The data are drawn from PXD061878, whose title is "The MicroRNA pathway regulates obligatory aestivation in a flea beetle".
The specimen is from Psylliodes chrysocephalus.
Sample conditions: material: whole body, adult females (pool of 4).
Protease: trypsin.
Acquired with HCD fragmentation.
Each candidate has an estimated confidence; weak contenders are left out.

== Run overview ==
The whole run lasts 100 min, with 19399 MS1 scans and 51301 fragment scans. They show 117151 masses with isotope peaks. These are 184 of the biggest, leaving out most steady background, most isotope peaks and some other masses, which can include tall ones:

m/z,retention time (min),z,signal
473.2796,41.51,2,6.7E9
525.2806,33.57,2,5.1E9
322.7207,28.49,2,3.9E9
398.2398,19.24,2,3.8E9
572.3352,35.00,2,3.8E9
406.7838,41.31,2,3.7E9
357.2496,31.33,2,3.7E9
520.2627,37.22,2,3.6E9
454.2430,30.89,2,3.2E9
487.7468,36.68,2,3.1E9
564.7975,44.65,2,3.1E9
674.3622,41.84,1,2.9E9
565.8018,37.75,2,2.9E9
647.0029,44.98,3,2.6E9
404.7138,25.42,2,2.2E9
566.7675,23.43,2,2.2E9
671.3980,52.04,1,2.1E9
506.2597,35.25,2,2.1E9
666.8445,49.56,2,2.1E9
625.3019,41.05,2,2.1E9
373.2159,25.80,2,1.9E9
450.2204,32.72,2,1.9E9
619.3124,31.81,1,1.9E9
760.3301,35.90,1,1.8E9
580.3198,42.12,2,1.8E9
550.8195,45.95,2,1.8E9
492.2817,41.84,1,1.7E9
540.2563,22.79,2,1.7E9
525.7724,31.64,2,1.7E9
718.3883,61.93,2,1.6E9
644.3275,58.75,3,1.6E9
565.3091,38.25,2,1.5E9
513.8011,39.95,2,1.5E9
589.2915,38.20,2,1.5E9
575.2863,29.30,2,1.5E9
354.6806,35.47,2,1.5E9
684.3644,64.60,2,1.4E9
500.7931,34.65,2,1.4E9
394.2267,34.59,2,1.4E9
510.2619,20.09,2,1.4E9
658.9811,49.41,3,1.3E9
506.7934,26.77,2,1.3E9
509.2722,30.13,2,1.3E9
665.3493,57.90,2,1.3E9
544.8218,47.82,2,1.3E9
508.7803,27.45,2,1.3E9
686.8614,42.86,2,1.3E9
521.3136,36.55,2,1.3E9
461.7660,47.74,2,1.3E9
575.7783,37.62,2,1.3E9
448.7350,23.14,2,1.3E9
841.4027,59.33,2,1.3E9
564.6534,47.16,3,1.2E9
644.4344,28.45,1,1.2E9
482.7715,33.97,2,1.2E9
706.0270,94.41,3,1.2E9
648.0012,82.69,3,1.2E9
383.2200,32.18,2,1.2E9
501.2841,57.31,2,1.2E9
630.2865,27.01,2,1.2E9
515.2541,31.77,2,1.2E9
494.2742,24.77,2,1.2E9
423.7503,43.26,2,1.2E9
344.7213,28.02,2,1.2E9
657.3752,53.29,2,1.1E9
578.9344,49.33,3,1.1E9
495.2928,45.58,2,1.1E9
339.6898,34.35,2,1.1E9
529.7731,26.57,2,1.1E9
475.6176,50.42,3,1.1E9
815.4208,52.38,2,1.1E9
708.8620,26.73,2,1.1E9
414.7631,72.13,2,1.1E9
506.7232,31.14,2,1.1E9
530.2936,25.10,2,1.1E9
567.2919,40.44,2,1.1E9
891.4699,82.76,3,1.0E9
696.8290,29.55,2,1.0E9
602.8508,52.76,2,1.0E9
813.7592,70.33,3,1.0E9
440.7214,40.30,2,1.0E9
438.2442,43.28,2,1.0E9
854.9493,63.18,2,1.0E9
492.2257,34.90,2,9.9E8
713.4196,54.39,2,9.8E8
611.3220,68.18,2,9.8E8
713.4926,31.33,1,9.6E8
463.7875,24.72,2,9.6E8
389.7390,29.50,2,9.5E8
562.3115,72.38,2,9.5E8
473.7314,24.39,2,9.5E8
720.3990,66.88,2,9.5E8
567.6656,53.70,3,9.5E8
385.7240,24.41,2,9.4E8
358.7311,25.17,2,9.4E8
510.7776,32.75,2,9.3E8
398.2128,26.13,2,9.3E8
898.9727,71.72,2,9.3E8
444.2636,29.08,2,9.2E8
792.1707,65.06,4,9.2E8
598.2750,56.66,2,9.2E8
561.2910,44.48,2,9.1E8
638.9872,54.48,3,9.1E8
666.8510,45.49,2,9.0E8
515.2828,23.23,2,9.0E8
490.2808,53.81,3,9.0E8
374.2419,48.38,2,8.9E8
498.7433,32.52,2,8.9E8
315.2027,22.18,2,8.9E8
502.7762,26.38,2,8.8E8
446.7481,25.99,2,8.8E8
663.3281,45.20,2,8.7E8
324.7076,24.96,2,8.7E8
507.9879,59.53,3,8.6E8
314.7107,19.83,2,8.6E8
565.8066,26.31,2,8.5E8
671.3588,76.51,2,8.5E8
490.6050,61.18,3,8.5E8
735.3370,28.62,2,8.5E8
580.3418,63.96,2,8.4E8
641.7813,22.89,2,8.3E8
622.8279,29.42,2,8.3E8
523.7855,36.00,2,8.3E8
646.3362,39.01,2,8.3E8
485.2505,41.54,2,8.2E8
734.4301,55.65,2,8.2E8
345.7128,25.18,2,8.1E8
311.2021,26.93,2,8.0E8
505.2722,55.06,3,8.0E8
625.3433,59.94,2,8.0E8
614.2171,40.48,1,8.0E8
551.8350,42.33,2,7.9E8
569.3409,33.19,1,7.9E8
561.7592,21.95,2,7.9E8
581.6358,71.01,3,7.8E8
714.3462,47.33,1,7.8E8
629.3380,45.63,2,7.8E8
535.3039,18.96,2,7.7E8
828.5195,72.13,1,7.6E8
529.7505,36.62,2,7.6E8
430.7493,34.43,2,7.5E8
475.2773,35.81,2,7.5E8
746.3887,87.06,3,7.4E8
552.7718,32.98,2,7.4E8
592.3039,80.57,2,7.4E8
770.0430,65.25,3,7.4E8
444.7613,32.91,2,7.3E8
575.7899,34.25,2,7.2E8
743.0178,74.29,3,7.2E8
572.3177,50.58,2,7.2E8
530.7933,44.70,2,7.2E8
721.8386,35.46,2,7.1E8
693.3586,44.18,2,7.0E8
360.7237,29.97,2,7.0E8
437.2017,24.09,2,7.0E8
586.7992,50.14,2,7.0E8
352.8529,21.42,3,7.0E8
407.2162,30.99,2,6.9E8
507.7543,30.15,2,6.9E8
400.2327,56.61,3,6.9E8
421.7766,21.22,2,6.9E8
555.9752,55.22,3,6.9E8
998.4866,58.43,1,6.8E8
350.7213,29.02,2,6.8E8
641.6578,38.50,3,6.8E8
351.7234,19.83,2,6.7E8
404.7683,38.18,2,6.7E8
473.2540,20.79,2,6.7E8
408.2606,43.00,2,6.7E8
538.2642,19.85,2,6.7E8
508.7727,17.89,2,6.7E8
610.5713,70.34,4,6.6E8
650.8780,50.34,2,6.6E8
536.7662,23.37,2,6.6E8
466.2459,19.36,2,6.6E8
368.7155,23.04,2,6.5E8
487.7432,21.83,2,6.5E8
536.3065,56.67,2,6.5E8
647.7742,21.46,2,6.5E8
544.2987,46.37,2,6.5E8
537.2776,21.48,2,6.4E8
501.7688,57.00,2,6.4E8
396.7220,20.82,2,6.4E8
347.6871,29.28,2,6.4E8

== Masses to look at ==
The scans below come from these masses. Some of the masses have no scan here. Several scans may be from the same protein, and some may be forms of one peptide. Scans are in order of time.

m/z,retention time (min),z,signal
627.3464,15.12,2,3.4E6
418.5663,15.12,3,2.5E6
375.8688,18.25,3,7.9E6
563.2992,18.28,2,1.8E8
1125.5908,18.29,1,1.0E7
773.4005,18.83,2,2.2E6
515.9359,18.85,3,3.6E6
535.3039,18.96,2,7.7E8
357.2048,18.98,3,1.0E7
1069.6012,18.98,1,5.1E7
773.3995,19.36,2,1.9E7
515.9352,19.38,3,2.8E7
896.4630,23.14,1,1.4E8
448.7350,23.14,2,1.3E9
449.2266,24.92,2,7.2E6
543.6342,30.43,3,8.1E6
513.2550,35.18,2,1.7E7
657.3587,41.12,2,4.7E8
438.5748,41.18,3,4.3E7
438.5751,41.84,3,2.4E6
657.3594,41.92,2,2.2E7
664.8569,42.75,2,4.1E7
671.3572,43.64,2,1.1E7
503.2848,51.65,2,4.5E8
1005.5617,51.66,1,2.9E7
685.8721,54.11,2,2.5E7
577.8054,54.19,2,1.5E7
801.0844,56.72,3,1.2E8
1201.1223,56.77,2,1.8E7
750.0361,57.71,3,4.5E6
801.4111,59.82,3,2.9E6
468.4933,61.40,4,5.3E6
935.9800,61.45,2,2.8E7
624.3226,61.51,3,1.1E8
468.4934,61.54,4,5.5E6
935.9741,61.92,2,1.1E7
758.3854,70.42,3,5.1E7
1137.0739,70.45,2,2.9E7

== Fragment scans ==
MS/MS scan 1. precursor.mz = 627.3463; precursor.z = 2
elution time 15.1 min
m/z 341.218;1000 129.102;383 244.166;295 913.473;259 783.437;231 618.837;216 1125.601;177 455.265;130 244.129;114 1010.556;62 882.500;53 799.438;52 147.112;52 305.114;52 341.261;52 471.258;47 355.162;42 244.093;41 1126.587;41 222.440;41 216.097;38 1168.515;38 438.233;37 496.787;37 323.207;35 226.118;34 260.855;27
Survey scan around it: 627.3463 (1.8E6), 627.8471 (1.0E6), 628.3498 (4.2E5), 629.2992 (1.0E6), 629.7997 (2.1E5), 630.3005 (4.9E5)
Peak annotations: 147.11 y1, 244.17 y2, 341.22 y3, 455.27 y4, 783.44 y7, 882.50 y8, 1010.56 y9, 1125.60 y10, 244.13 b2, 471.26 b4, 799.44 b7, 913.47 b8, 129.10 y1-H2O, 323.21 y3-H2O, 438.23 y4-NH3, 496.79 y9-H2O²⁺, 226.12 b2-H2O, 355.16 b3-NH3, 618.84 precursor-NH3²⁺, 216.10 internal-DQ-CO, 244.09 internal-DQ
What it could be:
  KDQVTQVNPPK: 99%

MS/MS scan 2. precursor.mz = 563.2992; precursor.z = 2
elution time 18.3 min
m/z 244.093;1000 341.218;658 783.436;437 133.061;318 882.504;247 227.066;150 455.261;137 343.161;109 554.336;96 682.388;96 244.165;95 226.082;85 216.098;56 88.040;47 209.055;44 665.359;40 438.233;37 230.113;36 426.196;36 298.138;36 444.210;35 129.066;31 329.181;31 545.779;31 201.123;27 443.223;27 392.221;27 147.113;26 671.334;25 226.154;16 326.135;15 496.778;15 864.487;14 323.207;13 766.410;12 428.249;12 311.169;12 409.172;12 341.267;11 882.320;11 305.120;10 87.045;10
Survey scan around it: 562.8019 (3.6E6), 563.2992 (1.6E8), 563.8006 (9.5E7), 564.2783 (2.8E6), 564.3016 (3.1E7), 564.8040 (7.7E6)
Compared with scan 1, this peptide measures about 128.09 Da lighter. The peaks in common include that scan's y1, y2, y3, y4, y7 and y8. Moved by the same mass: scan 1's b4 to 343.16 (b3 here), b7 to 671.33 (b6 here).
Peak annotations: 147.11 y1, 244.17 y2, 341.22 y3, 455.26 y4, 682.39 y6, 783.44 y7, 392.22 y7²⁺, 882.50 y8, 244.09 b2, 343.16 b3, 444.21 b4, 671.33 b6, 226.15 y2-H2O, 323.21 y3-H2O, 438.23 y4-NH3, 665.36 y6-NH3, 766.41 y7-NH3, 864.49 y8-H2O, 496.78 y9-H2O²⁺, 226.08 b2-H2O, 227.07 b2-NH3, 326.14 b3-NH3, 426.20 b4-H2O, 88.04 a1, 216.10 a2, 201.12 internal-VT, 230.11 internal-TQ, 311.17 internal-VNP, 329.18 internal-QVT, 428.25 internal-VTQV, 443.22 internal-TQVN
What it could be:
  DQVTQVNPPK: 99%

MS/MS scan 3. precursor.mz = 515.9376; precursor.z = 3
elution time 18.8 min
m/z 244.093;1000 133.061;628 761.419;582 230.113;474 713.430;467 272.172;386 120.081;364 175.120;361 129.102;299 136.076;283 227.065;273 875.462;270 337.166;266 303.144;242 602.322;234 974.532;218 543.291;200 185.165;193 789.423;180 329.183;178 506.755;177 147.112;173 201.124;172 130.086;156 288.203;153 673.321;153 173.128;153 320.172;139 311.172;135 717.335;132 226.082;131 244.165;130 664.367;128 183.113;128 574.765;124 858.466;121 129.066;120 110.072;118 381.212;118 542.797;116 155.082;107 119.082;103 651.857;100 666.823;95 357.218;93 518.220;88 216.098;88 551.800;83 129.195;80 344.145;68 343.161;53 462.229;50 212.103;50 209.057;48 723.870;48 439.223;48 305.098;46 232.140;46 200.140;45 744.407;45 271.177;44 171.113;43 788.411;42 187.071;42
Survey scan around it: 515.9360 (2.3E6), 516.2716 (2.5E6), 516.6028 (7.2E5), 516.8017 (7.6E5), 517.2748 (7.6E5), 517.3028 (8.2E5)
Against scan 2, the neutral mass is about 420.21 Da heavier. The peaks in common include scan 2's b2, b3 and y1. Moved by the same mass, divided by the ion's charge: that scan's y2 to 664.37 (y5 here), y3 to 761.42 (y6 here), y4 to 875.46 (y7 here), y7²⁺ to 602.32 (y10²⁺ here).
Peak annotations: 147.11 y1, 439.22 y3, 664.37 y5, 761.42 y6, 381.21 y6²⁺, 875.46 y7, 974.53 y8, 551.80 y9²⁺, 602.32 y10²⁺, 651.86 y11²⁺, 244.09 b2, 343.16 b3, 129.10 y1-H2O, 130.09 y1-NH3, 542.80 y9-H2O²⁺, 543.29 y9-NH3²⁺, 226.08 b2-H2O, 227.07 b2-NH3, 216.10 a2, 311.17 internal-VNP, 329.18 internal-QVT, 136.08 Imm-Y
What it could be:
  DQVTQVNPPKYEK: 99%

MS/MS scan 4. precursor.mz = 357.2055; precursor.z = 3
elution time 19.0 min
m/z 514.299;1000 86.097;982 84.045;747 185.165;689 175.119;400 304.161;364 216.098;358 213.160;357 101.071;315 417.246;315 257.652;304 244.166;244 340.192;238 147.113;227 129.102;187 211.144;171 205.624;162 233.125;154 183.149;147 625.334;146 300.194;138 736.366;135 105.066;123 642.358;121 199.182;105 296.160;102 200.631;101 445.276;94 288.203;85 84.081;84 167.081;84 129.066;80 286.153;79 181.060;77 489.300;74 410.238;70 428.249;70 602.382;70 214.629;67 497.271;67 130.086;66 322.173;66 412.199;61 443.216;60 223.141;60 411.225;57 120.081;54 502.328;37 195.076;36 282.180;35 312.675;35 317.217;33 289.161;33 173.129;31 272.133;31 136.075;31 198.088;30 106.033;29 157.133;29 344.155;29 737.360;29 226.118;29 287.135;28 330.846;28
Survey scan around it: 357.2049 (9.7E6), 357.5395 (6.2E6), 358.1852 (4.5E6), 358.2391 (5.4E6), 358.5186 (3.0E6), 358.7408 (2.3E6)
Peak annotations: 175.12 y1, 304.16 y2, 417.25 y3, 514.30 y4, 257.65 y4²⁺, 642.36 y5, 213.16 b2, 300.19 b3, 428.25 b4, 286.15 y2-H2O, 287.14 y2-NH3, 497.27 y4-NH3, 625.33 y5-NH3, 312.68 y5-H2O²⁺, 282.18 b3-H2O, 410.24 b4-H2O, 411.23 b4-NH3, 185.17 a2, 183.15 internal-PL-CO, 198.09 internal-SQ-H2O, 211.14 internal-PL, 216.10 internal-SQ, 226.12 internal-QP, 344.16 internal-SQQ, 84.05 Imm-E-H2O, 86.10 Imm-L/I, 101.07 Imm-Q
What it could be:
  VISQQPLER: 99%

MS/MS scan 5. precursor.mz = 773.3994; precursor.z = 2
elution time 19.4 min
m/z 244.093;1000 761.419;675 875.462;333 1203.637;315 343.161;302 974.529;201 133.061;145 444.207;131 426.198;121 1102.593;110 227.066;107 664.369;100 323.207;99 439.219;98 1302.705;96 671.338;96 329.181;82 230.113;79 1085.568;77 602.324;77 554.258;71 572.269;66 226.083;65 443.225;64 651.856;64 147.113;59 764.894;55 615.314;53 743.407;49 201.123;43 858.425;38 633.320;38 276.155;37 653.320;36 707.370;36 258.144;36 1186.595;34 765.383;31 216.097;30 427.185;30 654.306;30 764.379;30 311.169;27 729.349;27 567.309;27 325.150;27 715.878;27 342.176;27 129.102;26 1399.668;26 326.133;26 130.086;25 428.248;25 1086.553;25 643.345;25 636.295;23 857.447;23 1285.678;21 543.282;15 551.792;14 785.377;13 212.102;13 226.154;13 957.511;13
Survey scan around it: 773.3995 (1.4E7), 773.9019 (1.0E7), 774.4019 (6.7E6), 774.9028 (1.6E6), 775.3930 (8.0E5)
The same neutral mass as scan 3, at another charge. The peaks in common include that scan's y3, y5, y6, y7, y8, y9²⁺, y10²⁺ and y11²⁺.
Peak annotations: 147.11 y1, 276.16 y2, 439.22 y3, 567.31 y4, 664.37 y5, 761.42 y6, 875.46 y7, 974.53 y8, 1102.59 y9, 551.79 y9²⁺, 1203.64 y10, 602.32 y10²⁺, 1302.71 y11, 651.86 y11²⁺, 715.88 y12²⁺, 244.09 b2, 343.16 b3, 444.21 b4, 572.27 b5, 671.34 b6, 785.38 b7, 1399.67 b12, 129.10 y1-H2O, 130.09 y1-NH3, 258.14 y2-H2O, 743.41 y6-H2O, 857.45 y7-H2O, 858.43 y7-NH3, 957.51 y8-NH3, 1085.57 y9-NH3, 543.28 y9-NH3²⁺, 1186.60 y10-NH3, 1285.68 y11-NH3, 643.35 y11-NH3²⁺, 707.37 y12-NH3²⁺, 226.08 b2-H2O, 227.07 b2-NH3, 325.15 b3-H2O, 326.13 b3-NH3, 426.20 b4-H2O, 427.19 b4-NH3, 554.26 b5-H2O, 653.32 b6-H2O, 654.31 b6-NH3, 216.10 a2, 764.89 precursor-NH3²⁺, 201.12 internal-VT, 212.10 internal-NP, 226.15 internal-PK, 230.11 internal-TQ, 311.17 internal-VNP, 323.21 internal-PPK, 329.18 internal-QVT, 342.18 internal-QVN, 428.25 internal-VTQV, 443.23 internal-TQVN, 615.31 internal-PPKYE
What it could be:
  DQVTQVNPPKYEK: 99%

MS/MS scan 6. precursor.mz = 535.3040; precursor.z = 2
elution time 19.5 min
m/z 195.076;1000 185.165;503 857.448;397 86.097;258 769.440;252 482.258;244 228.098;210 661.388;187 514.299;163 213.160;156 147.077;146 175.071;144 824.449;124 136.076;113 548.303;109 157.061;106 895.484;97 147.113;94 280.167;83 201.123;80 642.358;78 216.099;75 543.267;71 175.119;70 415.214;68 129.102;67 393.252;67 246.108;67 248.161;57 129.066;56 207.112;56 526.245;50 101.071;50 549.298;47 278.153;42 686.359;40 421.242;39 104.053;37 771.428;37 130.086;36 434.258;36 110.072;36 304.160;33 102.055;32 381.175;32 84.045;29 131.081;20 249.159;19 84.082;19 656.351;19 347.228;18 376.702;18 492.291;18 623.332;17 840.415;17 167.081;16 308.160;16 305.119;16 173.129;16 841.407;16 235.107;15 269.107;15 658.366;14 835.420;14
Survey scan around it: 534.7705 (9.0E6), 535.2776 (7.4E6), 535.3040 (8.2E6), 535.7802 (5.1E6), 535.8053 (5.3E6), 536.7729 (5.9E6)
Same neutral mass as scan 4, at another charge. The peaks in common include that scan's b2, y1, y2, y4 and y5.
Peak annotations: 175.12 y1, 304.16 y2, 514.30 y4, 642.36 y5, 857.45 y7, 213.16 b2, 895.48 b8, 376.70 y6-H2O²⁺, 840.42 y7-NH3, 185.17 a2, 84.05 Imm-E-H2O, 86.10 Imm-L/I, 101.07 Imm-Q, 102.06 Imm-E
What it could be:
  VISQQPLER: 98%
Likely co-fragmented peptide: SSAYINSVTK, 2+, precursor 535.28. Ions: 147.11 y1, 175.07 b2, 246.11 b3, 248.16 y2, 347.23 y3, 434.26 y4, 548.30 y5, 661.39 y6, 824.45 y7

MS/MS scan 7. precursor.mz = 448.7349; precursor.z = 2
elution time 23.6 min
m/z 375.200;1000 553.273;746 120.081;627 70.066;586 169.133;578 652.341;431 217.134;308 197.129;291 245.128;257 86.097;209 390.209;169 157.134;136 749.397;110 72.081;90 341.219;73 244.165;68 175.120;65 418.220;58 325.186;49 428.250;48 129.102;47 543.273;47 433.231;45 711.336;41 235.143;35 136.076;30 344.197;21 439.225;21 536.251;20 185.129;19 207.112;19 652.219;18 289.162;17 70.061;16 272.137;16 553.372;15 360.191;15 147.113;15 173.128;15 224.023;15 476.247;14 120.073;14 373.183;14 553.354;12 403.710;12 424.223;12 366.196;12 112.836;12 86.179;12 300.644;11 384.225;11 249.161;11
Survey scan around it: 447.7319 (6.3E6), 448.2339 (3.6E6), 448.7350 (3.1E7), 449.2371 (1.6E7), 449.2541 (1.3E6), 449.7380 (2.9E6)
Peak annotations: 175.12 y1, 289.16 y2, 390.21 y3, 553.27 y4, 652.34 y5, 749.40 y6, 375.20 y6²⁺, 245.13 b2, 344.20 b3, 272.14 y2-NH3, 373.18 y3-NH3, 536.25 y4-NH3, 366.20 y6-H2O²⁺, 217.13 a2, 169.13 internal-PV-CO, 197.13 internal-PV, 360.19 internal-PVY, 70.07 Imm-P, 72.08 Imm-V, 120.08 Imm-F, 136.08 Imm-Y
What it could be:
  FPVYTNR: 99%

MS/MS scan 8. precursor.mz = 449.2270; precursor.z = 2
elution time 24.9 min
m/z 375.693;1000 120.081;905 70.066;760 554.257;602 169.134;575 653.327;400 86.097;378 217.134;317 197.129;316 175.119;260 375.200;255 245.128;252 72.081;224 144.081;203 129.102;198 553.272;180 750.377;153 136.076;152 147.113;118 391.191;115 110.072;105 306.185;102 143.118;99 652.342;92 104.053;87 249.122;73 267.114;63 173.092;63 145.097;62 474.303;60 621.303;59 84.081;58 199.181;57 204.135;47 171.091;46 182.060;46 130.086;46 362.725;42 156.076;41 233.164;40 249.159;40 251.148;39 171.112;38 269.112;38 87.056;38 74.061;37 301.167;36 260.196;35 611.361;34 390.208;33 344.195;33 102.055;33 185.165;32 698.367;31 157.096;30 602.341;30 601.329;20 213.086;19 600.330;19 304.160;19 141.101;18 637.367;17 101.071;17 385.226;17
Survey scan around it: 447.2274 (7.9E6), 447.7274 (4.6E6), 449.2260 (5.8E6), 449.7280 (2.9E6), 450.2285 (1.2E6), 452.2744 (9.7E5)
Against scan 7, the neutral mass is about 0.98 Da heavier. The peaks in common include that scan's b2, b3 and y1. Shifted by that mass, divided by the ion's charge: that scan's y3 to 391.19, y4 to 554.26, y5 to 653.33, y6 to 750.38, y6²⁺ to 375.69.
Peak annotations: 175.12 y1, 391.19 y3, 554.26 y4, 653.33 y5, 750.38 y6, 375.69 y6²⁺, 245.13 b2, 344.20 b3, 217.13 a2, 169.13 internal-PV-CO, 197.13 internal-PV, 70.07 Imm-P, 72.08 Imm-V, 74.06 Imm-T, 120.08 Imm-F, 136.08 Imm-Y
What it could be:
  FPVYTN(deam)R: 95%

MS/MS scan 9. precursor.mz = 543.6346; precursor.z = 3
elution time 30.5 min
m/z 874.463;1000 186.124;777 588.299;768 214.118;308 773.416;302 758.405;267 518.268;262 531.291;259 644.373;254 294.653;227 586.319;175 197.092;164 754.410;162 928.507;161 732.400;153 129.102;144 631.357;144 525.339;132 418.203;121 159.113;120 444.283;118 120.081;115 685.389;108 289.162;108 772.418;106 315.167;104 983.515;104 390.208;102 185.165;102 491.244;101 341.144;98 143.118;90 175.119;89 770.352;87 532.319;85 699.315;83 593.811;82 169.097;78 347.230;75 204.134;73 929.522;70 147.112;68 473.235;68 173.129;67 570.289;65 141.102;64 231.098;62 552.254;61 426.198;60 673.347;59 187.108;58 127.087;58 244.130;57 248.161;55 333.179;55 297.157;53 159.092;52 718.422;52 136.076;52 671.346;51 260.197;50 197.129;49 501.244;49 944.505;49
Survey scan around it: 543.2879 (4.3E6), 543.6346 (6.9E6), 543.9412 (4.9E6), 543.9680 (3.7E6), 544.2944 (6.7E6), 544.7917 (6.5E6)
Peak annotations: 147.11 y1, 248.16 y2, 491.24 y5, 588.30 y6, 294.65 y6²⁺, 758.41 y8, 944.51 y10, 473.24 b5, 586.32 b6, 685.39 b7, 772.42 b8, 928.51 b10, 129.10 y1-H2O, 570.29 y6-H2O, 754.41 b8-H2O, 244.13 internal-SVG, 315.17 internal-KGD(me), 341.14 internal-PGGE
What it could be:
  GTKGD(me)LVSVGLPGGETK: 60%
  GTK(me)GDLVSVGLPGGETK: 25%

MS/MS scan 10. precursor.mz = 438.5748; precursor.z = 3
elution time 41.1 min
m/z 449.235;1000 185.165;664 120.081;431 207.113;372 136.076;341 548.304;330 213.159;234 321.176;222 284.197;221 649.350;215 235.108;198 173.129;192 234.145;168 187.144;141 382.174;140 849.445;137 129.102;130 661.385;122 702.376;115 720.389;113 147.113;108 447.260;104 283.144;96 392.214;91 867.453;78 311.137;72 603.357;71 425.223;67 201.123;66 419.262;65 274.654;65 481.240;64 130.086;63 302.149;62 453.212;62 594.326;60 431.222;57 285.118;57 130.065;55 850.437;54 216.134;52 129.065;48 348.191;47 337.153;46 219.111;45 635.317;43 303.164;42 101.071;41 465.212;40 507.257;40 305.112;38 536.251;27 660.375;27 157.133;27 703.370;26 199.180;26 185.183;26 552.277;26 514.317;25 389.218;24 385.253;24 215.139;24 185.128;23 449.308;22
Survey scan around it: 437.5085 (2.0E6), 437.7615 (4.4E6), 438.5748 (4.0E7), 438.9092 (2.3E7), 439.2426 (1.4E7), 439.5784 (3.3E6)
Peak annotations: 147.11 y1, 234.15 y2, 321.18 y3, 392.21 y4, 449.24 y5, 548.30 y6, 274.65 y6²⁺, 649.35 y7, 720.39 y8, 867.45 y9, 213.16 b2, 284.20 b3, 447.26 b4, 594.33 b5, 129.10 y1-H2O, 130.09 y1-NH3, 216.13 y2-H2O, 303.16 y3-H2O, 431.22 y5-H2O, 702.38 y8-H2O, 849.45 y9-H2O, 850.44 y9-NH3, 425.22 y9-H2O²⁺, 185.17 a2, 419.26 a4, 101.07 internal-GA-CO, 129.07 internal-GA, 157.13 internal-IA-CO, 173.13 internal-TV-CO, 185.13 internal-IA, 201.12 internal-TV, 207.11 internal-AY-CO, 219.11 internal-FA, 235.11 internal-AY, 283.14 internal-YF-CO, 311.14 internal-YF, 348.19 internal-IAY, 382.17 internal-AYF, 453.21 internal-AYFA, 120.08 Imm-F, 136.08 Imm-Y
What it could be:
  VIAYFATVGASSK: 99%

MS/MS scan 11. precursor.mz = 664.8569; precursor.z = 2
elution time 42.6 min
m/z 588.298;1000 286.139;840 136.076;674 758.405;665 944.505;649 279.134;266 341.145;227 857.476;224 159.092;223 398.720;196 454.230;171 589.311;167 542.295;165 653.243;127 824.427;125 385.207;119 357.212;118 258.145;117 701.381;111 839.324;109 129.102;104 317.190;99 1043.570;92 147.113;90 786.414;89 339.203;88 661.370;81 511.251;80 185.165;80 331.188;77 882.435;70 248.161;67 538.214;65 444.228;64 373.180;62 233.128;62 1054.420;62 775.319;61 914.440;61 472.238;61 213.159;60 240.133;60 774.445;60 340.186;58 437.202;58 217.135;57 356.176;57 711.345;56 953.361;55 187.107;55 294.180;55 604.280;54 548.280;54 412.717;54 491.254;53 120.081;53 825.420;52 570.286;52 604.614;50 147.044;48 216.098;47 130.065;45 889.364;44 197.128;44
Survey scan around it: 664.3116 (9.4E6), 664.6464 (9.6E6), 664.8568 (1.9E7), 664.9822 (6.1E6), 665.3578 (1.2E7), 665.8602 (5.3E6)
Peak annotations: 147.11 y1, 248.16 y2, 588.30 y6, 701.38 y7, 758.41 y8, 857.48 y9, 944.51 y10, 1043.57 y11, 286.14 b3, 385.21 b4, 472.24 b5, 129.10 y1-H2O, 570.29 y6-H2O, 454.23 b5-H2O, 258.15 a3, 357.21 a4, 185.17 internal-LV-CO, 187.11 internal-VS, 213.16 internal-LV, 341.15 internal-PGGE
What it could be:
  GDLVSVGLPGGETK: 99%

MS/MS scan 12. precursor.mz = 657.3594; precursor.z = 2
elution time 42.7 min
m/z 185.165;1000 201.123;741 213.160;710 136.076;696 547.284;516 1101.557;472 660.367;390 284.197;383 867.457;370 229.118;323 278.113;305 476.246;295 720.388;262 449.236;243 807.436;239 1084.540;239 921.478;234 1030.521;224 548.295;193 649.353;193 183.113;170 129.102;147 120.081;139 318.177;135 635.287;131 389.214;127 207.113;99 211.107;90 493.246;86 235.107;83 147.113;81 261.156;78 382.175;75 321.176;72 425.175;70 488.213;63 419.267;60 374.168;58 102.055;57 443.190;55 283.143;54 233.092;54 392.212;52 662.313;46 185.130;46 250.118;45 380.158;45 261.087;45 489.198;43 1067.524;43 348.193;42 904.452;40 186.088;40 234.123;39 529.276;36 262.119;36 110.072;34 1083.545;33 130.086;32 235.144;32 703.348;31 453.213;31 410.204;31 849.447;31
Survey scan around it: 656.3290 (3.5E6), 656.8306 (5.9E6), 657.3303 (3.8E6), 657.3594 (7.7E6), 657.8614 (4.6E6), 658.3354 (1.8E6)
The same neutral mass as scan 10, at another charge, but 2 min later. Shared peaks include that scan's b3, y1, y3, y4, y5, y7, y8 and y9.
Peak annotations: 147.11 y1, 321.18 y3, 392.21 y4, 449.24 y5, 649.35 y7, 720.39 y8, 867.46 y9, 1030.52 y10, 1101.56 y11, 213.16 b2, 284.20 b3, 129.10 y1-H2O, 130.09 y1-NH3, 849.45 y9-H2O, 1083.55 y11-H2O, 185.17 a2, 183.11 internal-TV-H2O, 185.13 internal-IA, 201.12 internal-TV, 207.11 internal-AY-CO, 235.11 internal-AY, 348.19 internal-IAY, 382.18 internal-AYF, 453.21 internal-AYFA, 120.08 Imm-F, 136.08 Imm-Y
What it could be:
  VIAYFATVGASSK: 99%

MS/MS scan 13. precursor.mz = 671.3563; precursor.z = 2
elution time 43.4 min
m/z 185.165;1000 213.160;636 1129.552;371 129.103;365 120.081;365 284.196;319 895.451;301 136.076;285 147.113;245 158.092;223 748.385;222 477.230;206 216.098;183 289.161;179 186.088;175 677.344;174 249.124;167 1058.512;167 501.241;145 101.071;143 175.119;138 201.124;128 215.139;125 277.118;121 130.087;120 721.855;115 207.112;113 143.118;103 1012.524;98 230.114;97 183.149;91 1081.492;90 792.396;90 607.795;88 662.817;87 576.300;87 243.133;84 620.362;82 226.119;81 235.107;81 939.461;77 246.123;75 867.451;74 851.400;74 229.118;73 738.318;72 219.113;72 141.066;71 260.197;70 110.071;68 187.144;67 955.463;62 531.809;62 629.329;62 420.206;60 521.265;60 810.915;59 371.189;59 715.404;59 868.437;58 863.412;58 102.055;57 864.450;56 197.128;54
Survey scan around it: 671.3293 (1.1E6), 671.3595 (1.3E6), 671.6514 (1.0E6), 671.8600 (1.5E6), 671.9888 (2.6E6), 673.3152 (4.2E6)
Peak annotations: 147.11 y1, 420.21 y4, 477.23 y5, 576.30 y6, 677.34 y7, 748.39 y8, 895.45 y9, 1058.51 y10, 1129.55 y11, 213.16 b2, 284.20 b3, 129.10 y1-H2O, 130.09 y1-NH3, 185.17 a2, 201.12 internal-TV, 207.11 internal-AY-CO, 216.10 internal-GAS, 219.11 internal-FA, 235.11 internal-AY, 120.08 Imm-F, 136.08 Imm-Y
What it could be:
  VIAYFATVGASS(fo)K: 45%
  VIAYFATVGAS(fo)SK: 45%

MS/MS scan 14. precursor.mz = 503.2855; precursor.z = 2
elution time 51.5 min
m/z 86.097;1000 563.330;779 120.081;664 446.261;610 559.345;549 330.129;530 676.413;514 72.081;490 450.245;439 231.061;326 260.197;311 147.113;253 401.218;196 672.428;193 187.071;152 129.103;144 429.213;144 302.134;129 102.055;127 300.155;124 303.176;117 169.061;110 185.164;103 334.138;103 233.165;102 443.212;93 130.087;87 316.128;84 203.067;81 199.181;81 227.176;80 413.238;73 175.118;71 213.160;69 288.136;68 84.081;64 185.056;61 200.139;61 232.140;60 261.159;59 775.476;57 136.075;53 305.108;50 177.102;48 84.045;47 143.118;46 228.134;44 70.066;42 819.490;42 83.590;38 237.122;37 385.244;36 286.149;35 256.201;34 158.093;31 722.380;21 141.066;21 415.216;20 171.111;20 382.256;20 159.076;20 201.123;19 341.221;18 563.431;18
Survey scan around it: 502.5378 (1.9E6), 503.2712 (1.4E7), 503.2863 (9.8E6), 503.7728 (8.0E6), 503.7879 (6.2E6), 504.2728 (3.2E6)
Peak annotations: 147.11 y1, 260.20 y2, 446.26 y4, 559.35 y5, 672.43 y6, 819.49 y7, 187.07 b2, 334.14 b3, 129.10 y1-H2O, 130.09 y1-NH3, 169.06 b2-H2O, 316.13 b3-H2O, 429.21 b4-H2O, 102.06 a1, 159.08 a2, 143.12 internal-LG-CO, 171.11 internal-LG, 199.18 internal-LL-CO, 227.18 internal-LL, 233.17 internal-FL-CO, 261.16 internal-FL, 300.16 internal-LGE, 413.24 internal-LLGE, 84.05 Imm-E-H2O, 84.08 Imm-K-NH3, 86.10 Imm-L/I, 120.08 Imm-F
What it could be:
  EGFLLGEIK: 99%
Likely co-fragmented peptide: DDVILFAGR, 2+, precursor 503.27. Ions: 175.12 y1, 231.06 b2, 232.14 y2, 303.18 y3, 330.13 b3, 443.21 b4, 450.25 y4, 563.33 y5, 676.41 y6

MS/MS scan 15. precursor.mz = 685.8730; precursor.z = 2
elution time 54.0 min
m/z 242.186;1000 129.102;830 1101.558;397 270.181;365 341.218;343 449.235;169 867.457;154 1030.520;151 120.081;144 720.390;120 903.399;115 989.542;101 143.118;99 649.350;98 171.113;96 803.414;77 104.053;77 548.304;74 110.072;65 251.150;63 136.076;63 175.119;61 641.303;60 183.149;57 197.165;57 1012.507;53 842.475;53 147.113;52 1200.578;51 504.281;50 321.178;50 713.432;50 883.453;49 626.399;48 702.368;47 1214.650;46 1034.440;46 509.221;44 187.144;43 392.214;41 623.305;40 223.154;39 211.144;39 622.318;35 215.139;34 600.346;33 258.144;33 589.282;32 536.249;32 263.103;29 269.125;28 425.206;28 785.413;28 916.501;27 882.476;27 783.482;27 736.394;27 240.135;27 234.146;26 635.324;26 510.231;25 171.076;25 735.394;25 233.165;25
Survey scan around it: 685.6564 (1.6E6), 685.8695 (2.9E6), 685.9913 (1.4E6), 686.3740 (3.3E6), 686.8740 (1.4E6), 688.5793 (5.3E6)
Compared with scan 12, this peptide measures about 57.03 Da heavier. The peaks in common include that scan's y3, y4, y5, y7, y8, y9, y10 and y11. Moved by the same mass: that scan's b2 to 270.18, b3 to 341.22.
Peak annotations: 147.11 y1, 234.15 y2, 321.18 y3, 392.21 y4, 449.24 y5, 548.30 y6, 649.35 y7, 720.39 y8, 867.46 y9, 1030.52 y10, 1101.56 y11, 1214.65 y12, 270.18 b2, 341.22 b3, 504.28 b4, 1012.51 y10-H2O, 129.10 a1, 242.19 a2, 240.14 internal-TVG-H2O, 258.14 internal-TVG, 120.08 Imm-F, 136.08 Imm-Y
What it could be:
  (cam)-VIAYFATVGASSK: 80%

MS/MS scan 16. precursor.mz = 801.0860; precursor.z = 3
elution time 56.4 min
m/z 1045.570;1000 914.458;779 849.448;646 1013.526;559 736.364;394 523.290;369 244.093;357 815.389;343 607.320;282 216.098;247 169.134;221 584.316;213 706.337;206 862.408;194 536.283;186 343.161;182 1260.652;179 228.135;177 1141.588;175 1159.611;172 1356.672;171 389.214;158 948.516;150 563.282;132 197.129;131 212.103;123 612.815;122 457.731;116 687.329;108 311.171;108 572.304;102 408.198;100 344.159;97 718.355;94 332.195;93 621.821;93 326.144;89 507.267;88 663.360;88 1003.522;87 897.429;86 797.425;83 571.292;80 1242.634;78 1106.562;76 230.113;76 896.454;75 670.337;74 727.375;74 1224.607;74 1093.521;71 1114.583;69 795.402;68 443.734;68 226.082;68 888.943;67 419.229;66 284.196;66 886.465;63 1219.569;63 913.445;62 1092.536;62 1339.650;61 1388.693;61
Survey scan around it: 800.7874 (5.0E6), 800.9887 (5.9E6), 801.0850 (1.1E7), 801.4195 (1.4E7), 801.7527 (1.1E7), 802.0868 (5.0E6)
Peak annotations: 332.20 y3, 389.21 y4, 536.28 y5, 607.32 y6, 736.36 y7, 849.45 y8, 948.52 y9, 1045.57 y10, 523.29 y10²⁺, 1159.61 y11, 1260.65 y12, 572.30 b5, 687.33 b6, 815.39 b7, 408.20 b7²⁺, 914.46 b8, 457.73 b8²⁺, 1013.53 b9, 507.27 b9²⁺, 1141.59 b10, 571.29 b10²⁺, 1242.63 b11, 621.82 b11²⁺, 1356.67 b12, 727.38 b13²⁺, 718.36 y7-H2O, 896.45 b8-H2O, 897.43 b8-NH3, 612.82 b11-H2O²⁺, 1339.65 b12-NH3, 886.47 a8, 795.40 precursor-NH3³⁺, 169.13 internal-PV-CO, 197.13 internal-PV, 212.10 internal-NP, 216.10 internal-TN, 228.14 internal-NL, 230.11 internal-QT, 244.09 internal-DQ, 311.17 internal-NPV, 326.14 internal-QTN-H2O, 343.16 internal-DQV, 344.16 internal-QTN
What it could be:
  KSNLEDQVVQTNPVLEAFGNAK: 99%

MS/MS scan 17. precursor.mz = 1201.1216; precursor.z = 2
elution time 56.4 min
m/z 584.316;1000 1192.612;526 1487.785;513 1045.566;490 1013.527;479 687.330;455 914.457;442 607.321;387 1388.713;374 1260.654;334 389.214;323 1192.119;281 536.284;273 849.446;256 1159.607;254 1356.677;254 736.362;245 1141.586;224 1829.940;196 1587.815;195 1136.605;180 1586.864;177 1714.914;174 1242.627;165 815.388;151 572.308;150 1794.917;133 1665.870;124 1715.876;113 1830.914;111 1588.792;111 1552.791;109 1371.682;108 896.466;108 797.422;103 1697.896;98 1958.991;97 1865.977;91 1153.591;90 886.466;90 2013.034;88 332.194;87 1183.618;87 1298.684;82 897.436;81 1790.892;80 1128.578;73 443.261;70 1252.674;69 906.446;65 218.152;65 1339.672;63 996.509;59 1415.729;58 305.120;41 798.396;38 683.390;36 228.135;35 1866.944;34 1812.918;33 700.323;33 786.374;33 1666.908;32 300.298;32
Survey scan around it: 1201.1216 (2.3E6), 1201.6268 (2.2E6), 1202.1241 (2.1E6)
Same neutral mass as scan 16, at another charge and at about the same time. Recurring here: that scan's y4, y5, y6, y7, y8, y10, y11 and y12.
Peak annotations: 218.15 y2, 332.19 y3, 389.21 y4, 536.28 y5, 607.32 y6, 736.36 y7, 849.45 y8, 1045.57 y10, 1159.61 y11, 1260.65 y12, 1388.71 y13, 1487.79 y14, 1586.86 y15, 1714.91 y16, 1829.94 y17, 1958.99 y18, 443.26 b4, 572.31 b5, 687.33 b6, 815.39 b7, 914.46 b8, 1013.53 b9, 1141.59 b10, 1242.63 b11, 1356.68 b12, 1552.79 b14, 1665.87 b15, 1794.92 b16, 1865.98 b17, 2013.03 b18, 1371.68 y13-NH3, 1697.90 y16-NH3, 1812.92 y17-NH3, 897.44 b8-NH3, 996.51 b9-NH3, 886.47 a8, 1192.12 precursor-H2O²⁺, 1192.61 precursor-NH3²⁺, 228.14 internal-NL
What it could be:
  KSNLEDQVVQTNPVLEAFGNAK: 99%

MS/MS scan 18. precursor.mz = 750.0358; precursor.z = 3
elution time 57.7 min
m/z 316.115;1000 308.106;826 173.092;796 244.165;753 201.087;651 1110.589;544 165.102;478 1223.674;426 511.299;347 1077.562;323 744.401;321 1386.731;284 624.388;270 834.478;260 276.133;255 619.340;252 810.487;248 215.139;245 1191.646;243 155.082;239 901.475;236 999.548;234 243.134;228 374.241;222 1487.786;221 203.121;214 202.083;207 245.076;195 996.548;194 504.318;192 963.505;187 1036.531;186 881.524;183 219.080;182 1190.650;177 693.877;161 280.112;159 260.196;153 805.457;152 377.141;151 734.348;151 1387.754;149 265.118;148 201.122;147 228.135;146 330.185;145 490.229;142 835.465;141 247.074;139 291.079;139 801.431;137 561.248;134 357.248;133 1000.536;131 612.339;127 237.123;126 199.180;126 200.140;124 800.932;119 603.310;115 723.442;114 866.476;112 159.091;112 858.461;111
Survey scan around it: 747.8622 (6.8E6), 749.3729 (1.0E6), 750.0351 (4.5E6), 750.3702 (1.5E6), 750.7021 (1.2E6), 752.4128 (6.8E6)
Peak annotations: 260.20 y2, 374.24 y3, 511.30 y4, 624.39 y5, 723.44 y6, 810.49 y7, 881.52 y8, 996.55 y9, 1110.59 y10, 1223.67 y11, 612.34 y11²⁺, 1386.73 y12, 693.88 y12²⁺, 1487.79 y13, 744.40 y13²⁺, 800.93 y14²⁺, 901.48 y16²⁺, 201.09 b2, 316.12 b3, 173.09 a2, 200.14 internal-NL-CO, 202.08 internal-SN, 215.14 internal-LT, 219.08 internal-MS, 228.14 internal-NL, 237.12 internal-TY-CO, 245.08 internal-ED, 247.07 internal-DM, 265.12 internal-TY, 801.43 y14²⁺ iso1
What it could be:
  AEDMSNLTYLNDASVLHNLK: 99%

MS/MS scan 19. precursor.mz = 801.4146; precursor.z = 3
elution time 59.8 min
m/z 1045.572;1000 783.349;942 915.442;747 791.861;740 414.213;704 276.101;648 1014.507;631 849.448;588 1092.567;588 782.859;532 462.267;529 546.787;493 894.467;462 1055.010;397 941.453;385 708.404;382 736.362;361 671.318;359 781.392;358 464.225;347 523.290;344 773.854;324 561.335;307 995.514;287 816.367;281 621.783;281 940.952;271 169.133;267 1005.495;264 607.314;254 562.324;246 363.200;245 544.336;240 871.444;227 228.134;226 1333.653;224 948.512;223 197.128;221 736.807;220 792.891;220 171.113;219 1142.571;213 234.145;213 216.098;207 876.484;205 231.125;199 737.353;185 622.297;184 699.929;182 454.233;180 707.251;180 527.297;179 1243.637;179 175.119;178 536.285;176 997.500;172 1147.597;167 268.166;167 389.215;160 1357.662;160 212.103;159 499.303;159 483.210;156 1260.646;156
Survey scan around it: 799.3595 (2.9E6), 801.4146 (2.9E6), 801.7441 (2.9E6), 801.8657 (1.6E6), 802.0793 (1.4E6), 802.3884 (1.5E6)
Compared with scan 16, the neutral mass is about 0.99 Da heavier. Shared peaks include scan 16's y5, y6, y7, y8, y9, y10, y10²⁺ and y12. Moved by the same mass: that scan's b7 to 816.37, b8 to 915.44, b9 to 1014.51, b10 to 1142.57, b11 to 1243.64.
Peak annotations: 389.22 y4, 536.29 y5, 607.31 y6, 736.36 y7, 849.45 y8, 948.51 y9, 1045.57 y10, 523.29 y10²⁺, 1260.65 y12, 816.37 b7, 915.44 b8, 1014.51 b9, 1142.57 b10, 1243.64 b11, 1357.66 b12, 997.50 b9-NH3
What it could be:
  KSN(deam)LEDQVVQTNPVLEAFGNAK: 65%
  KSNLEDQ(deam)VVQTNPVLEAFGNAK: 35%

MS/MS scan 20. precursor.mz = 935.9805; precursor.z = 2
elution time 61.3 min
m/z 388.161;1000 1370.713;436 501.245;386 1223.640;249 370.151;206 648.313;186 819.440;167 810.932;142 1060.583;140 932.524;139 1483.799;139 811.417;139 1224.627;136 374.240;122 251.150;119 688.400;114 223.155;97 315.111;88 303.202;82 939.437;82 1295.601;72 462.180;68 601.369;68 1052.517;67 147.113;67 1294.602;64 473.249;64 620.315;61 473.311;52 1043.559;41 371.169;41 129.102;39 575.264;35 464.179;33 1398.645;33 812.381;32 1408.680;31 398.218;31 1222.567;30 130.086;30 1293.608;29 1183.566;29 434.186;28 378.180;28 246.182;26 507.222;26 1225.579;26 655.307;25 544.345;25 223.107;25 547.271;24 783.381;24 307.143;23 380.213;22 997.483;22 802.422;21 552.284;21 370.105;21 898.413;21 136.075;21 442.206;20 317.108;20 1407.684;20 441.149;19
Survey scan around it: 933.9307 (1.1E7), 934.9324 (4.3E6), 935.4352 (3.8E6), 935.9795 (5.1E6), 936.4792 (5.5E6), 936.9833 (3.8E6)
Peak annotations: 147.11 y1, 246.18 y2, 303.20 y3, 374.24 y4, 473.31 y5, 544.35 y6, 601.37 y7, 688.40 y8, 819.44 y9, 932.52 y10, 1060.58 y11, 1223.64 y12, 1370.71 y13, 1483.80 y14, 810.93 y15²⁺, 388.16 b3, 501.25 b4, 648.31 b5, 939.44 b7, 1052.52 b8, 1183.57 b9, 1398.65 b12, 129.10 y1-H2O, 130.09 y1-NH3, 1043.56 y11-NH3, 370.15 b3-H2O, 655.31 b11-H2O²⁺, 223.11 a2, 473.25 a4, 620.32 a5, 223.16 internal-HI-CO, 251.15 internal-HI, 398.22 internal-HIF, 552.28 internal-IFYQ, 136.08 Imm-Y
What it could be:
  SYHIFYQIMSGAVAGVK: 99%

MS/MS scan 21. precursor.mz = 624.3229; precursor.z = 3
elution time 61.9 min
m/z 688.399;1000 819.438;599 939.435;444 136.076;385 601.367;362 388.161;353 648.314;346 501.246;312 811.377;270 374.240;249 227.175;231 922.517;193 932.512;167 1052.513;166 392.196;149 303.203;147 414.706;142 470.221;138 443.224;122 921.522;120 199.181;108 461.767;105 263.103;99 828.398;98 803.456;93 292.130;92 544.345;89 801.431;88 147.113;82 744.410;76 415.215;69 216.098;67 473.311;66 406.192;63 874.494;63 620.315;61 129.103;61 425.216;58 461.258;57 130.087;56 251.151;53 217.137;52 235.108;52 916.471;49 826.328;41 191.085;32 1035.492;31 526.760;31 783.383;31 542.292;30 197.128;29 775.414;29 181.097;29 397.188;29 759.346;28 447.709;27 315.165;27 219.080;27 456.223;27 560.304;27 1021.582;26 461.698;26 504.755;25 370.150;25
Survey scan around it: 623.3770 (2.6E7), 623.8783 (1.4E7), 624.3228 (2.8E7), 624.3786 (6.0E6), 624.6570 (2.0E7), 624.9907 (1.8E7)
Same neutral mass as scan 20, at another charge. The peaks in common include that scan's y1, y3, y4, y5, y6, y7, y8 and y9.
Peak annotations: 147.11 y1, 303.20 y3, 374.24 y4, 473.31 y5, 544.35 y6, 601.37 y7, 688.40 y8, 819.44 y9, 388.16 b3, 501.25 b4, 648.31 b5, 811.38 b6, 406.19 b6²⁺, 939.44 b7, 470.22 b7²⁺, 1052.51 b8, 526.76 b8²⁺, 129.10 y1-H2O, 130.09 y1-NH3, 801.43 y9-H2O, 370.15 b3-H2O, 397.19 b6-H2O²⁺, 1035.49 b8-NH3, 620.32 a5, 783.38 a6, 191.09 internal-MS-CO, 216.10 internal-SGA, 219.08 internal-MS, 251.15 internal-HI, 292.13 internal-YQ, 315.17 internal-SGAV, 136.08 Imm-Y
What it could be:
  SYHIFYQIMSGAVAGVK: 99%

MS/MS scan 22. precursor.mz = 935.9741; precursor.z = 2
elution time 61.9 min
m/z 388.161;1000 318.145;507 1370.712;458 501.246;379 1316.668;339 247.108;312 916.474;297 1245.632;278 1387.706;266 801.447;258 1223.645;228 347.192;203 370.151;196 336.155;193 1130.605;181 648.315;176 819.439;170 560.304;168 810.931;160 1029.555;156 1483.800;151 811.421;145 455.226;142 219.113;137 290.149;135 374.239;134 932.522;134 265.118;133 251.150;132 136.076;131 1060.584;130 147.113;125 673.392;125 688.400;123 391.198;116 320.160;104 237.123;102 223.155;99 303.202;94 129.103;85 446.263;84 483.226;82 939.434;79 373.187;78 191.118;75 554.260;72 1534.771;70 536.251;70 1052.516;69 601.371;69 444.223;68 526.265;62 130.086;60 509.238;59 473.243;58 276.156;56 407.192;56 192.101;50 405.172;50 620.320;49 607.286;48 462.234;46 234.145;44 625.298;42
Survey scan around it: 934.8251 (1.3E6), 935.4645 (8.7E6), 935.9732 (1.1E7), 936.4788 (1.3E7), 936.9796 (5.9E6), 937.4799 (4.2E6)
Same precursor as scan 20. Recurring here: that scan's y8, y9, y10, y11, y12, y13, y14 and y15²⁺.
Peak annotations: 147.11 y1, 303.20 y3, 374.24 y4, 601.37 y7, 688.40 y8, 819.44 y9, 932.52 y10, 1060.58 y11, 1223.65 y12, 1370.71 y13, 1483.80 y14, 810.93 y15²⁺, 388.16 b3, 501.25 b4, 648.32 b5, 939.43 b7, 1052.52 b8, 129.10 y1-H2O, 130.09 y1-NH3, 370.15 b3-H2O, 620.32 a5, 223.16 internal-HI-CO, 251.15 internal-HI, 536.25 internal-YQIM, 136.08 Imm-Y
What it could be:
  SYHIFYQIMSGAVAGVK: 90%
Likely co-fragmented peptide: YTAFAADTLDGALNVAEK, 2+, precursor 935.47. Ions: 265.12 b2, 276.16 y2, 336.16 b3, 347.19 y3, 446.26 y4, 483.23 b4, 554.26 b5, 560.30 y5, 625.30 b6, 673.39 y6, 801.45 y8, 916.47 y9, 1029.56 y10, 1130.61 y11, 1245.63 y12, 1316.67 y13, 1387.71 y14, 1534.77 y15

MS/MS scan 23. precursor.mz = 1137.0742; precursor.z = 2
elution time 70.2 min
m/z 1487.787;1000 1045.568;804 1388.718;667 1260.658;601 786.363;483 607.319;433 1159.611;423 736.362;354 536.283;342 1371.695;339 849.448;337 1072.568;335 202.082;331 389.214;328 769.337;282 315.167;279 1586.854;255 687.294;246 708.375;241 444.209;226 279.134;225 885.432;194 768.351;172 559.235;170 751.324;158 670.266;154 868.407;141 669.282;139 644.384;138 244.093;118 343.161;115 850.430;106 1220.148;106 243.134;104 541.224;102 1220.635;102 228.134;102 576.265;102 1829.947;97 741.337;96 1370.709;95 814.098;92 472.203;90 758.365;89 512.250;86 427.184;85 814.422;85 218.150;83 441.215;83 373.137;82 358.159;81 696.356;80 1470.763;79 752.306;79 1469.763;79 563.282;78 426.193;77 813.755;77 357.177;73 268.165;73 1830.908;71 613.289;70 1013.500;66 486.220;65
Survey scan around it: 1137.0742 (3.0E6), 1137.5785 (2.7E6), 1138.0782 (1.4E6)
Against scan 17, the neutral mass is about 128.09 Da lighter. Recurring here: that scan's y8, y10, y11, y12, y13, y14, y15 and y17. Shifted by that mass: that scan's b4 to 315.17 (b3 here), b5 to 444.21 (b4 here), b6 to 559.24 (b5 here), b7 to 687.29 (b6 here), b8 to 786.36 (b7 here).
Peak annotations: 218.15 y2, 389.21 y4, 536.28 y5, 607.32 y6, 736.36 y7, 849.45 y8, 1045.57 y10, 1159.61 y11, 1260.66 y12, 1388.72 y13, 1487.79 y14, 1586.85 y15, 1829.95 y17, 202.08 b2, 315.17 b3, 444.21 b4, 559.24 b5, 687.29 b6, 786.36 b7, 885.43 b8, 1013.50 b9, 1370.71 y13-H2O, 1371.70 y13-NH3, 1469.76 y14-H2O, 1470.76 y14-NH3, 427.18 b4-NH3, 541.22 b5-H2O, 669.28 b6-H2O, 670.27 b6-NH3, 768.35 b7-H2O, 769.34 b7-NH3, 868.41 b8-NH3, 758.37 a7, 228.13 internal-NL, 243.13 internal-LE, 244.09 internal-DQ, 343.16 internal-DQV, 357.18 internal-NLE, 358.16 internal-LED, 373.14 internal-EDQ, 472.20 internal-NLED, 486.22 internal-LEDQ
What it could be:
  SNLEDQVVQTNPVLEAFGNAK: 99%

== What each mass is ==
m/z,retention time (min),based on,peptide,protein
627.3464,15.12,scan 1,KDQVTQVNPPK,"Myosin heavy chain, muscle (A0A9P0CBR1)"
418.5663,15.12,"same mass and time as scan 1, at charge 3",KDQVTQVNPPK,"Myosin heavy chain, muscle (A0A9P0CBR1)"
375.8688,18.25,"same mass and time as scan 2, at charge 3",DQVTQVNPPK,"Myosin heavy chain, muscle (A0A9P0CBR1)"
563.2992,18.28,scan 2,DQVTQVNPPK,"Myosin heavy chain, muscle (A0A9P0CBR1)"
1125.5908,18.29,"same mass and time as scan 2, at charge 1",DQVTQVNPPK,"Myosin heavy chain, muscle (A0A9P0CBR1)"
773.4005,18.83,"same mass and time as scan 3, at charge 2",DQVTQVNPPKYEK,"Myosin heavy chain, muscle (A0A9P0CBR1)"
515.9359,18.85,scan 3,DQVTQVNPPKYEK,"Myosin heavy chain, muscle (A0A9P0CBR1)"
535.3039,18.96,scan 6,VISQQPLER,"Myosin heavy chain, muscle (A0A9P0CBR1)"
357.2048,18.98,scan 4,VISQQPLER,"Myosin heavy chain, muscle (A0A9P0CBR1)"
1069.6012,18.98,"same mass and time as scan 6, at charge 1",VISQQPLER,"Myosin heavy chain, muscle (A0A9P0CBR1)"
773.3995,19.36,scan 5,DQVTQVNPPKYEK,"Myosin heavy chain, muscle (A0A9P0CBR1)"
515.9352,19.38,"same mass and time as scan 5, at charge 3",DQVTQVNPPKYEK,"Myosin heavy chain, muscle (A0A9P0CBR1)"
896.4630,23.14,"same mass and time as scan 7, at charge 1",FPVYTNR,"Myosin heavy chain, muscle (A0A9P0CBR1)"
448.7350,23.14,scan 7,FPVYTNR,"Myosin heavy chain, muscle (A0A9P0CBR1)"
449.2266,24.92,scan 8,FPVYTN(deam)R,"Myosin heavy chain, muscle (A0A9P0CBR1)"
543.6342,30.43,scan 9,GTKGD(me)LVSVGLPGGETK (site uncertain),"Myosin heavy chain, muscle (A0A9P0CBR1)"
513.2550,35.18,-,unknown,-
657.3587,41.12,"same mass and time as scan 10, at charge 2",VIAYFATVGASSK,"Myosin heavy chain, muscle (A0A9P0CBR1)"
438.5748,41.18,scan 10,VIAYFATVGASSK,"Myosin heavy chain, muscle (A0A9P0CBR1)"
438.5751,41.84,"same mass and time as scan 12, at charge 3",VIAYFATVGASSK,"Myosin heavy chain, muscle (A0A9P0CBR1)"
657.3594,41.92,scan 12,VIAYFATVGASSK,"Myosin heavy chain, muscle (A0A9P0CBR1)"
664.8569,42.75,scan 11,GDLVSVGLPGGETK,"Myosin heavy chain, muscle (A0A9P0CBR1)"
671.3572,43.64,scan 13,VIAYFATVGASS(fo)K (site uncertain),"Myosin heavy chain, muscle (A0A9P0CBR1)"
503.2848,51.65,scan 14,EGFLLGEIK,"Myosin heavy chain, muscle (A0A9P0CBR1)"
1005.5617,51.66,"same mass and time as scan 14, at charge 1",EGFLLGEIK,"Myosin heavy chain, muscle (A0A9P0CBR1)"
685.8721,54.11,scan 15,(cam)-VIAYFATVGASSK (uncertain),"Myosin heavy chain, muscle (A0A9P0CBR1), if the peptide is right"
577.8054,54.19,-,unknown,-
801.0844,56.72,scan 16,KSNLEDQVVQTNPVLEAFGNAK,"Myosin heavy chain, muscle (A0A9P0CBR1)"
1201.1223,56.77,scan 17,KSNLEDQVVQTNPVLEAFGNAK,"Myosin heavy chain, muscle (A0A9P0CBR1)"
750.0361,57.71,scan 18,AEDMSNLTYLNDASVLHNLK,"Myosin heavy chain, muscle (A0A9P0CBR1)"
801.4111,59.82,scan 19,KSN(deam)LEDQVVQTNPVLEAFGNAK (site uncertain),"Myosin heavy chain, muscle (A0A9P0CBR1)"
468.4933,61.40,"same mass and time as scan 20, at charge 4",SYHIFYQIMSGAVAGVK,"Myosin heavy chain, muscle (A0A9P0CBR1)"
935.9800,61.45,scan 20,SYHIFYQIMSGAVAGVK,"Myosin heavy chain, muscle (A0A9P0CBR1)"
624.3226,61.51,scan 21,SYHIFYQIMSGAVAGVK,"Myosin heavy chain, muscle (A0A9P0CBR1)"
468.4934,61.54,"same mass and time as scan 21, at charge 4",SYHIFYQIMSGAVAGVK,"Myosin heavy chain, muscle (A0A9P0CBR1)"
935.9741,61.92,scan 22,SYHIFYQIMSGAVAGVK,"Myosin heavy chain, muscle (A0A9P0CBR1)"
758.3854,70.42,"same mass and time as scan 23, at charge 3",SNLEDQVVQTNPVLEAFGNAK,"Myosin heavy chain, muscle (A0A9P0CBR1)"
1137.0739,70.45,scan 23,SNLEDQVVQTNPVLEAFGNAK,"Myosin heavy chain, muscle (A0A9P0CBR1)"

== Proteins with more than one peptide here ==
- Scans 1, 2, 3, 4, 5, 6, 7, 8, 9, 10, 11, 12, 13, 14, 16, 17, 18, 19, 20, 21, 22 and 23: 13 peptides of Myosin heavy chain, muscle (PSYICH_LOCUS1747, A0A9P0CBR1). These scans cover residues 46-71, 75-108, 133-139, 193-205, 212-233 and 272-297 of its 1962 residues. Scan 15 may belong here too.